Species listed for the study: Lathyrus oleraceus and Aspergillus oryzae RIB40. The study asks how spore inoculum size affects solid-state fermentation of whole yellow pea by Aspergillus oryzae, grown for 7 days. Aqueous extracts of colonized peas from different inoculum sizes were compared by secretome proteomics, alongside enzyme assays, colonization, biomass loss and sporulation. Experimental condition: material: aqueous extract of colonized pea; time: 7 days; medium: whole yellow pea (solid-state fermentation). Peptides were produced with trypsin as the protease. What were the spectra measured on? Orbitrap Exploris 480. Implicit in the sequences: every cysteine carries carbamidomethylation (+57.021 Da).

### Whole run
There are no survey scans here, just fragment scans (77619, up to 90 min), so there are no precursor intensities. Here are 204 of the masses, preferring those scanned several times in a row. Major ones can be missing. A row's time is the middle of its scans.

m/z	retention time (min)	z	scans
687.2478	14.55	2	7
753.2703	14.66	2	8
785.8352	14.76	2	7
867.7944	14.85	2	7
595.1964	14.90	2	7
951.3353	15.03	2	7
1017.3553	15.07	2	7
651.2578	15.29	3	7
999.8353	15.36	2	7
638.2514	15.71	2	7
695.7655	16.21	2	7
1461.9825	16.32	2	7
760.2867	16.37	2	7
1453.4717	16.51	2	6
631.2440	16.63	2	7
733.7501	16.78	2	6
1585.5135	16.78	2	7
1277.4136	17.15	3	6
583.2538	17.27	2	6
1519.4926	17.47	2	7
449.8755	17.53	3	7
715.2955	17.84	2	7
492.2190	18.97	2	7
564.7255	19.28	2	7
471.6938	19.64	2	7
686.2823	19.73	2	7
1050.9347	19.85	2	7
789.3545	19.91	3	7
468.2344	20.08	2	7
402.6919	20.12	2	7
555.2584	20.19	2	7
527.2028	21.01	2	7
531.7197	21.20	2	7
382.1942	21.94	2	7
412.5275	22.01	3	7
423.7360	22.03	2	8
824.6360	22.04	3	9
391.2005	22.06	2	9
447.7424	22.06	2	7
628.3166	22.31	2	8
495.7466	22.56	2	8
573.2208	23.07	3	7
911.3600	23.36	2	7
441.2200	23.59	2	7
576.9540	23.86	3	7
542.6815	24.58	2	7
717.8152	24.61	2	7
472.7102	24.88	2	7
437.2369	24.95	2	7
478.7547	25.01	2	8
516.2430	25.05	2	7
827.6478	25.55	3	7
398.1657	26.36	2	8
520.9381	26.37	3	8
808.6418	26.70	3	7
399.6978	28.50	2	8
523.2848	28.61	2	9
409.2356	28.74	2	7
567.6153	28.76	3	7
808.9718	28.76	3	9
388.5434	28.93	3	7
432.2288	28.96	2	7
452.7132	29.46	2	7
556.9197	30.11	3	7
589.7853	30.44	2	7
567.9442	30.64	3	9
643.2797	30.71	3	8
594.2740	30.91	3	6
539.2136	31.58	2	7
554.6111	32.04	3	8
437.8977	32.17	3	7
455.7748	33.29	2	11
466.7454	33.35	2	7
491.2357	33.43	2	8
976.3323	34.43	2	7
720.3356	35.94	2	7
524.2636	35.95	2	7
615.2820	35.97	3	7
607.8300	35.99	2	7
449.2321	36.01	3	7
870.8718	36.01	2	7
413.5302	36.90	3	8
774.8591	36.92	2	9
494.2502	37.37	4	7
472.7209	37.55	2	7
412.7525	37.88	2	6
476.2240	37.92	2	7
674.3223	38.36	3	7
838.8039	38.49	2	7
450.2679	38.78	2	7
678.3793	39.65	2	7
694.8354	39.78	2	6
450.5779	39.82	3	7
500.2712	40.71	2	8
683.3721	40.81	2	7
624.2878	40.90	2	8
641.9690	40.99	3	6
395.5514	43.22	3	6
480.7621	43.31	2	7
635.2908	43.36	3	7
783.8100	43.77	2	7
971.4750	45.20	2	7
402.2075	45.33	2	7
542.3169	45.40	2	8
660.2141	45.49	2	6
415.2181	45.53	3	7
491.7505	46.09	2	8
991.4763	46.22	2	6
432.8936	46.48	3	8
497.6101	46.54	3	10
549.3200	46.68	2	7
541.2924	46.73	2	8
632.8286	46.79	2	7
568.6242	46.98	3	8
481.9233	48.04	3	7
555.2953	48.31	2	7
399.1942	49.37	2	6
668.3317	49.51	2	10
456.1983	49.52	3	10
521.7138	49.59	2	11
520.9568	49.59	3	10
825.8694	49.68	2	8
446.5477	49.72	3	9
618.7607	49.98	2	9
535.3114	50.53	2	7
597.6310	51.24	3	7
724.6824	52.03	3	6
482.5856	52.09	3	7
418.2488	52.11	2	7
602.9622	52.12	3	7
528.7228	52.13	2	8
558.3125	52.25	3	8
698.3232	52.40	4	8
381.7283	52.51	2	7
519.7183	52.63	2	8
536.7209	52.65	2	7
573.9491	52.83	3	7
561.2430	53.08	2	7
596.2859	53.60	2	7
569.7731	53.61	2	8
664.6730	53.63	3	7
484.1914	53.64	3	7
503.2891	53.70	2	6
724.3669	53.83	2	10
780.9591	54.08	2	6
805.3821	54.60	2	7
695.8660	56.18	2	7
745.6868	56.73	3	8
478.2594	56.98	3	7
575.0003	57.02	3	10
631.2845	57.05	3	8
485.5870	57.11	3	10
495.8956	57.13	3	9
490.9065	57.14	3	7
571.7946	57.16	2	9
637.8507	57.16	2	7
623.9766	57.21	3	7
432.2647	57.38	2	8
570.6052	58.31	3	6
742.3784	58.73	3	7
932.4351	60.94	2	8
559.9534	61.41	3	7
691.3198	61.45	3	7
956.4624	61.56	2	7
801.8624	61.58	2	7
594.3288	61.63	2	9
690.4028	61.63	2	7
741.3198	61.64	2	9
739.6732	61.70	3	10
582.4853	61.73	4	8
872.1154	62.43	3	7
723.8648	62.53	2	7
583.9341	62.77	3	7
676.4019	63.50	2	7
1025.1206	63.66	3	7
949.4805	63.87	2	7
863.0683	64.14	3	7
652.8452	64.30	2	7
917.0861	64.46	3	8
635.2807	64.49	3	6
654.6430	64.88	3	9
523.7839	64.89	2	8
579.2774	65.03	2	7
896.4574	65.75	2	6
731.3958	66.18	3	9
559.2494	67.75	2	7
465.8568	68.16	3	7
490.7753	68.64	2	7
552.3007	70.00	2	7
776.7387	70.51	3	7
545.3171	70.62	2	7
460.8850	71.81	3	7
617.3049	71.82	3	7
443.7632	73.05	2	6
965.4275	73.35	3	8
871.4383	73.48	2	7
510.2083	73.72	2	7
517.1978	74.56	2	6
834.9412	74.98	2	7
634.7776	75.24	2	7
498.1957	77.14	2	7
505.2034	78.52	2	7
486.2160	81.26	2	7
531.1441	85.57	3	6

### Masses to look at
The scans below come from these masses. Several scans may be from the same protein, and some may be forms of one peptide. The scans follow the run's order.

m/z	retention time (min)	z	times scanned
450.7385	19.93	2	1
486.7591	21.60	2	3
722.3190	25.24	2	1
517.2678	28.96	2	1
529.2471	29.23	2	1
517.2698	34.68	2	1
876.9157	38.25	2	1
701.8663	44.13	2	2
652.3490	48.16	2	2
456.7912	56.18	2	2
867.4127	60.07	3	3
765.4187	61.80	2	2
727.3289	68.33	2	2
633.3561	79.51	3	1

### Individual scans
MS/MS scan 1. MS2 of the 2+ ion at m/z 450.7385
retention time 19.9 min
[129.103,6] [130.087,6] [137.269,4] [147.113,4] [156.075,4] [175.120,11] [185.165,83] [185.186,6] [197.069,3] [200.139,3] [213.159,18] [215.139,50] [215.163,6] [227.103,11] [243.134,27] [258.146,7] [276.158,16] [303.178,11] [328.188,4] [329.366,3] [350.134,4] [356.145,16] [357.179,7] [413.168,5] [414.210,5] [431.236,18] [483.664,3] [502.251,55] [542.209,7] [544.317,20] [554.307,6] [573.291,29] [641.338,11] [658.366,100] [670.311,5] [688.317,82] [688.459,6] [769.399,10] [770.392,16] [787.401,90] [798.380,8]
First choice: IVDAPEEK (confident)
Labelled peaks: 185.165 a2 | 688.317 y6 | 502.251 y4 | 573.291 y5 | 213.159 b2 | 276.158 y2 | 356.145 internal-PEE | 258.146 y2-H2O | 129.103 y1-H2O | 130.087 y1-NH3 | 413.168 internal-DAPE | 670.311 y6-H2O | 328.188 b3 | 147.113 y1

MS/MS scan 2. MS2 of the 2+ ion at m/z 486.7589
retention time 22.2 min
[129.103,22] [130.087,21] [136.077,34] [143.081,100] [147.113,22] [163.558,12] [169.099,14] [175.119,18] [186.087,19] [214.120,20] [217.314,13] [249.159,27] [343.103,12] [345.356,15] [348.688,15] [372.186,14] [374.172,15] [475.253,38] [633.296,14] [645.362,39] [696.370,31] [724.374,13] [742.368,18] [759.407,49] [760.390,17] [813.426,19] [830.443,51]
First choice: AAANGLDNVK (confident)
Labelled peaks: 143.081 b2 | 830.443 y8 | 759.407 y7 | 645.362 y6 | 475.253 y4 | 147.113 y1 | 129.103 y1-H2O | 130.087 y1-NH3 | 214.120 b3 | 186.087 internal-AN

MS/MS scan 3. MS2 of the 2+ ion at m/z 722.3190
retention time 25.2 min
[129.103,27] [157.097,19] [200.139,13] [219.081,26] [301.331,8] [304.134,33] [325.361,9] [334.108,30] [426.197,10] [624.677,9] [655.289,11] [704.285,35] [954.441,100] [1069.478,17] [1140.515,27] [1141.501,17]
First choice: GVM(ox)ADPTTSEYEK (probable)
Labelled peaks: 954.441 y8 | 304.134 b3 | 334.108 internal-M(ox)AD | 129.103 a2 | 1140.515 y10 | 219.081 internal-M(ox)A | 157.097 b2 | 1069.478 y9 | 655.289 y5 | 426.197 b5-CH4SO

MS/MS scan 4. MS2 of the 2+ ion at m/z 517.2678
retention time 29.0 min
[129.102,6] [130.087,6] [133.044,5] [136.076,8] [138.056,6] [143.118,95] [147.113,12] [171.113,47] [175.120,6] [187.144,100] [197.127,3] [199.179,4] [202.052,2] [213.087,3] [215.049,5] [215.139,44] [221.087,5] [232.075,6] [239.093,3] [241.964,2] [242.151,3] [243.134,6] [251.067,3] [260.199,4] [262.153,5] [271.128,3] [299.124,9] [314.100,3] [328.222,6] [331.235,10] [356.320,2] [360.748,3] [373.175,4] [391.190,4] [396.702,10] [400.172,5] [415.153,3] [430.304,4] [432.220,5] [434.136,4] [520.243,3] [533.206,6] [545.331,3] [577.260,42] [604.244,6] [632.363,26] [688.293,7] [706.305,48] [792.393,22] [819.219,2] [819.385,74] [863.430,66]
First choice: AVACSDVALK (confident)
Labelled peaks: 143.118 a2 | 863.430 y8 | 171.113 b2 | 632.363 y6 | 792.393 y7 | 147.113 y1 | 396.702 y7++ | 331.235 y3 | 604.244 b6 | 232.075 internal-AC | 130.087 y1-NH3 | 129.102 y1-H2O | 432.220 y8++ | 133.044 C(cam) immonium | 430.304 y4 | 373.175 internal-SDVA | 434.136 internal-ACSD | 260.199 y2 | 545.331 y5 | 242.151 b3
Probably co-isolated: TLLEGEESR, charge 2, m/z 517.26; its peaks: 175.120 y1 | 215.139 b2 | 262.153 y2 | 328.222 b3 | 577.260 y5 | 706.305 y6 | 819.385 y7

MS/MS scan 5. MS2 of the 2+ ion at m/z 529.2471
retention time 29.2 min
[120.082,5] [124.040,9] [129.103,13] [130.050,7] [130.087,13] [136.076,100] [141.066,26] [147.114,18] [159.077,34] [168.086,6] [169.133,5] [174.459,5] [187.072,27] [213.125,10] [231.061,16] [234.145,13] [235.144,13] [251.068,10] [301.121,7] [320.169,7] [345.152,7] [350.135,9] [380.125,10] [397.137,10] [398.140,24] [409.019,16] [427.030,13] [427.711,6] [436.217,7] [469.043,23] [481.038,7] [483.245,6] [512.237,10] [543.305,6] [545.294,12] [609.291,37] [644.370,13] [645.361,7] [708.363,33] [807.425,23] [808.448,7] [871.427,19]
First choice: GEYVDM(ox)ISK (likely)
Labelled peaks: 136.076 Y immonium | 609.291 y5 | 159.077 a2 | 708.363 y6 | 187.072 b2 | 807.425 y7-CH4SO | 871.427 y7 | 147.114 y1 | 130.087 y1-NH3 | 129.103 y1-H2O | 234.145 y2 | 545.294 y5-CH4SO | 350.135 b3 | 436.217 y7++

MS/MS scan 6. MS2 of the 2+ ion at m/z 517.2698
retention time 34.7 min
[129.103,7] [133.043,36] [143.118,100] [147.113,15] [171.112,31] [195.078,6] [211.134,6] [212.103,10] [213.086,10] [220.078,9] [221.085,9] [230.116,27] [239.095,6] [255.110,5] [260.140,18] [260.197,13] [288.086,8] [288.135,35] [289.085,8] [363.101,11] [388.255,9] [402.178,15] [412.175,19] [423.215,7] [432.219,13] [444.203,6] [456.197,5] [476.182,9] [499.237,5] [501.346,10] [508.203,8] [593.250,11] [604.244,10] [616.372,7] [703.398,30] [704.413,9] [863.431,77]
The same precursor as scan 4, but 6 min later. Recurring here: that scan's b2, b6, y1, y2, y8 and y8++.
First choice: AVACSDVALK (probable)
Labelled peaks: 143.118 a2 | 863.431 y8 | 133.043 C(cam) immonium | 171.112 b2 | 402.178 b4 | 147.113 y1 | 260.197 y2 | 432.219 y8++ | 604.244 b6 | 129.103 y1-H2O | 423.215 y8-H2O++

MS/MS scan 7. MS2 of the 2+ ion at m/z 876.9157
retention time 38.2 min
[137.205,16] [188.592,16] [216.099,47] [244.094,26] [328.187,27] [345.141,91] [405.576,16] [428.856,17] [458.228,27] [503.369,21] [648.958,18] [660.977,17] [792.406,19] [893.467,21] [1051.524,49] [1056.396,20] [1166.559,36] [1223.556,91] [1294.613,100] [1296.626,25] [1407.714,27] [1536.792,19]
First choice: TNELAGDGTTTATCLAR at M+1 (confident)
Labelled peaks: 1294.613 y13 | 345.141 b3 | 1223.556 y12 | 1051.524 y10 | 216.099 b2 | 1166.559 y11 | 1407.714 y14 | 458.228 b4 | 244.094 internal-NE | 893.467 y8 | 792.406 y7

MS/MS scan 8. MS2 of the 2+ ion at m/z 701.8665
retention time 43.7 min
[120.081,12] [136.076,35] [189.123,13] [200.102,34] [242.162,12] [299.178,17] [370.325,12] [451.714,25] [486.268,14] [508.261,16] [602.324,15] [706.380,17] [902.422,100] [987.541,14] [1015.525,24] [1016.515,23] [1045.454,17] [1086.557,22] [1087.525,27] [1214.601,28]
First choice: RDITTGEEIAQVA (likely)
Labelled peaks: 902.422 b8 | 200.102 internal-AQ | 1214.601 b11 | 451.714 b8++ | 1086.557 b10 | 508.261 b9++ | 486.268 b4 | 189.123 y2

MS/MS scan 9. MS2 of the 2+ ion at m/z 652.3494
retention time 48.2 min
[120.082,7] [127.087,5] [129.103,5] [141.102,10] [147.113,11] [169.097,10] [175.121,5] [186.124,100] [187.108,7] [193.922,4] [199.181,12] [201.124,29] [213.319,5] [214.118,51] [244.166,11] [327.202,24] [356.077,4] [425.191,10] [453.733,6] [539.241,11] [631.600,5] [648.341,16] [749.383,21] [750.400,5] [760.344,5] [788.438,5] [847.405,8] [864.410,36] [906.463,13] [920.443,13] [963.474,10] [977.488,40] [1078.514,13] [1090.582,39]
First choice: NVLIDTPYGSPK (confident)
Labelled peaks: 186.124 a2 | 214.118 b2 | 977.488 y9 | 1090.582 y10 | 864.410 y8 | 327.202 b3 | 749.383 y7 | 648.341 y6 | 244.166 y2 | 147.113 y1 | 129.103 y1-H2O

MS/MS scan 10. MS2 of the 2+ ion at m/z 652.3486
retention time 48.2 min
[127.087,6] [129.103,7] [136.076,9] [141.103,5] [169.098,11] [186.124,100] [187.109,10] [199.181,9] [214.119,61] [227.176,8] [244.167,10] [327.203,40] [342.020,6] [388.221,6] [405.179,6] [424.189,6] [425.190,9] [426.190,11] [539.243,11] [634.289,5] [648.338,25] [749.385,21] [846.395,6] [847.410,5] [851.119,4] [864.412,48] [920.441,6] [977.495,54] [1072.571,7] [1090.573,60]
The same precursor as scan 9 and at about the same time. The peaks in common include scan 9's b2, b3, y2, y6, y7, y8, y9 and y10.
First choice: NVLIDTPYGSPK (confident)
Labelled peaks: 186.124 a2 | 214.119 b2 | 1090.573 y10 | 977.495 y9 | 864.412 y8 | 327.203 b3 | 648.338 y6 | 749.385 y7 | 244.167 y2 | 136.076 Y immonium | 199.181 internal-LI-CO | 227.176 internal-LI | 129.103 y1-H2O | 1072.571 y10-H2O | 846.395 y8-H2O | 405.179 internal-PYGS | 388.221 y4

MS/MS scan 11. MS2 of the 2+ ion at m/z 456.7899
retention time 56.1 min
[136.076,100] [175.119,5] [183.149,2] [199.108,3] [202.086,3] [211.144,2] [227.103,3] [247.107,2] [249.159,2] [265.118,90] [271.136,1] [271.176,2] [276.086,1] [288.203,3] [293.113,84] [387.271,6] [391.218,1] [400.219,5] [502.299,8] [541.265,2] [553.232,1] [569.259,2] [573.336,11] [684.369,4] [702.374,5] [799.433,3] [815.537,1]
First choice: PLILLSEK (unlikely)
Labelled peaks: 183.149 a2 | 211.144 b2 | 815.537 y7

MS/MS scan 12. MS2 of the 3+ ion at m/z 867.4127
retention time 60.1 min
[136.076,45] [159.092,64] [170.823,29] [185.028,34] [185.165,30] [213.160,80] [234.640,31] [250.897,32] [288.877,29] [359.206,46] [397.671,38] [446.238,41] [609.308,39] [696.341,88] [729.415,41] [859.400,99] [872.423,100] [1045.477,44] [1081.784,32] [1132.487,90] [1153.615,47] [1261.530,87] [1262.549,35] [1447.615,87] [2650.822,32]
First choice: VLISSQTPNNVWESGEYSYSPSR (confident)
Labelled peaks: 859.400 y7 | 1132.487 y10 | 696.341 y6 | 1261.530 y11 | 1447.615 y12 | 213.160 b2 | 159.092 W immonium | 1153.615 b11 | 359.206 y3 | 136.076 Y immonium | 1045.477 y9 | 729.415 b7 | 446.238 y4 | 609.308 y5 | 185.165 a2

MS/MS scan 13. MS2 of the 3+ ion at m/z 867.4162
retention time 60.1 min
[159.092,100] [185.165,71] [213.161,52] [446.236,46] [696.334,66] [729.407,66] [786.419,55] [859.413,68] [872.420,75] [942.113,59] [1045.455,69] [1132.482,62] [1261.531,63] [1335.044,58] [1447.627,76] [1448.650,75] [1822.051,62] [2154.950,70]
Same precursor as scan 12 and at about the same time. Shared peaks include that scan's b2, b7, y4, y6, y9, y10, y11 and y12.
First choice: VLISSQTPNNVWESGEYSYSPSR (probable)
Labelled peaks: 159.092 W immonium | 1447.627 y12 | 185.165 a2 | 1045.455 y9 | 696.334 y6 | 729.407 b7 | 1261.531 y11 | 1132.482 y10 | 213.161 b2 | 446.236 y4

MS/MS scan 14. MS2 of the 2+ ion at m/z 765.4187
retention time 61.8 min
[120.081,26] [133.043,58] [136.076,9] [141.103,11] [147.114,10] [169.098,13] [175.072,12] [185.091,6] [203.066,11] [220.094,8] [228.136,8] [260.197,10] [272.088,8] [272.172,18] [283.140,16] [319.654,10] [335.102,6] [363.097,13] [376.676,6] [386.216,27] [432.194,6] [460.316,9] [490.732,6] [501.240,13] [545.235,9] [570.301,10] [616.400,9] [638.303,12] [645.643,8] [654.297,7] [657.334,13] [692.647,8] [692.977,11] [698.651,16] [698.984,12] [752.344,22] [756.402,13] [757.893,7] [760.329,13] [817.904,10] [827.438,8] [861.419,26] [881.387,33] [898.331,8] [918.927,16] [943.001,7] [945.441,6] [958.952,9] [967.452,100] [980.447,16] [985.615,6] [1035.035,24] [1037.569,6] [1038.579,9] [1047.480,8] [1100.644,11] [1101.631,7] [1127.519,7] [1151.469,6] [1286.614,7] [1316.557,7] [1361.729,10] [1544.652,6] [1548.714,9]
First choice: PANFDQQLGVSIIK (confident)
Labelled peaks: 120.081 F immonium | 283.140 b3 | 169.098 b2 | 756.402 precursor-H2O++ | 1100.644 y10 | 141.103 a2 | 1361.729 y12 | 260.197 y2 | 147.114 y1 | 616.400 y6 | 460.316 y4 | 545.235 b5 | 985.615 y9

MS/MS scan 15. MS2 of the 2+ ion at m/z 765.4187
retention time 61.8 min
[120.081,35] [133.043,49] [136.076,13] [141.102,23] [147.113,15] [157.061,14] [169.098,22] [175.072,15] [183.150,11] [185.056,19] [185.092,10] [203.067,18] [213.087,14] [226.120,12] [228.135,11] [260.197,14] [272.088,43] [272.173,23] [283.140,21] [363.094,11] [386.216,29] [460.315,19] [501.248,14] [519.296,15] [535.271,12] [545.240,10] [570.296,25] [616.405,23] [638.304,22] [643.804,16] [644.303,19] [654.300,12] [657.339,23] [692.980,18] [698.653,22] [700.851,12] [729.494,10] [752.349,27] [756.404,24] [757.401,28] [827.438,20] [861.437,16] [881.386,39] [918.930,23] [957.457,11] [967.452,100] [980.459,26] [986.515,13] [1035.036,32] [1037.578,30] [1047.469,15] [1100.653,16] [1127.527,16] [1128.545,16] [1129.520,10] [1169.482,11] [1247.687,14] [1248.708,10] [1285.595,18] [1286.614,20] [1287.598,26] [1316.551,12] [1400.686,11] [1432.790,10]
Same precursor as scan 14 and at about the same time. Shared peaks include that scan's b2, b3, b5, y1, y2, y4 and y6.
First choice: PANFDQQLGVSIIK (confident)
Labelled peaks: 120.081 F immonium | 616.405 y6 | 141.102 a2 | 169.098 b2 | 283.140 b3 | 460.315 y4 | 147.113 y1 | 1247.687 y11 | 260.197 y2 | 1432.790 y13 | 545.240 b5 | 729.494 y7

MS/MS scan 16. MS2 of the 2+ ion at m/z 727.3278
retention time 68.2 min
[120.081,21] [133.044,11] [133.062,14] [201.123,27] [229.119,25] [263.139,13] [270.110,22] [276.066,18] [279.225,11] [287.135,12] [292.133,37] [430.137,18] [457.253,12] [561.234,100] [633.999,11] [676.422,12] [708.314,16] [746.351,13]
First choice: EVLTSTDFPGDCL (probable)
Labelled peaks: 561.234 y5 | 292.133 y2 | 201.123 a2 | 229.119 b2 | 270.110 internal-PGD | 120.081 F immonium | 430.137 internal-PGDC | 276.066 internal-DC | 708.314 y6 | 746.351 b7 | 133.044 C(cam) immonium

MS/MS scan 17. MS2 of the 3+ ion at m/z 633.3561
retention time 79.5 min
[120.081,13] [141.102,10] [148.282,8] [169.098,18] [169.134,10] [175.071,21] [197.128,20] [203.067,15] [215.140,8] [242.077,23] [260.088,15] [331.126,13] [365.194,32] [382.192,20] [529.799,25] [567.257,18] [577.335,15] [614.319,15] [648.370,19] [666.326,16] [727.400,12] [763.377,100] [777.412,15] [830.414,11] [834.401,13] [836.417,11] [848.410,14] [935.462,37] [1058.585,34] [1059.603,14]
First choice: ISAVQDIIPALEASTTLR (probable)
Labelled peaks: 1058.585 y10 | 529.799 y10++ | 648.370 y6 | 577.335 y5 | 777.412 y7 | 614.319 b6 | 727.400 b7

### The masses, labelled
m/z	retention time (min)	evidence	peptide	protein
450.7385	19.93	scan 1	IVDAPEEK	DNA, SC011 (Q2TZQ3)
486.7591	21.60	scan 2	AAANGLDNVK	DNA, SC011 (Q2TZQ3)
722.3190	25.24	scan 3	GVM(ox)ADPTTSEYEK	DNA, SC011 (Q2TZQ3)
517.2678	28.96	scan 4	AVACSDVALK	DNA, SC111 (Q2U861)
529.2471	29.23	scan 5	GEYVDM(ox)ISK (uncertain)	DNA, SC011 (Q2TZQ3), if the peptide is right
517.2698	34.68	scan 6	AVACSDVALK	DNA, SC111 (Q2U861)
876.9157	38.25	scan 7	TNELAGDGTTTATCLAR at M+1	DNA, SC011 (Q2TZQ3)
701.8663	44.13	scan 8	RDITTGEEIAQVA (uncertain)	DNA, SC011 (Q2TZQ3), if the peptide is right
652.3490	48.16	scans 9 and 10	NVLIDTPYGSPK	DNA, SC011 (Q2TZQ3)
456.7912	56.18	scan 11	PLILLSEK (only a guess)	DNA, SC011 (Q2TZQ3), if the peptide is right
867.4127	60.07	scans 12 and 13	VLISSQTPNNVWESGEYSYSPSR	DNA, SC111 (Q2U861)
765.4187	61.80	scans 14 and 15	PANFDQQLGVSIIK	DNA, SC011 (Q2TZQ3)
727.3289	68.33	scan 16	EVLTSTDFPGDCL	DNA, SC111 (Q2U861)
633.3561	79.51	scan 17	ISAVQDIIPALEASTTLR	DNA, SC011 (Q2TZQ3)

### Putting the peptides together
- Scans 1, 2, 3, 7, 9, 10, 14, 15 and 17: 7 peptides of DNA, SC011 (AO090011000764, Q2TZQ3). These scans cover residues 70-81, 114-130, 260-277, 384-396, 456-479 and 559-566 of its 588 residues. Scans 5, 8 and 11 may belong here too.
- Scans 4, 6, 12, 13 and 16: 3 peptides of DNA, SC111 (AO090701000556, Q2U861). These scans cover residues 143-165 and 226-248 of its 248 residues.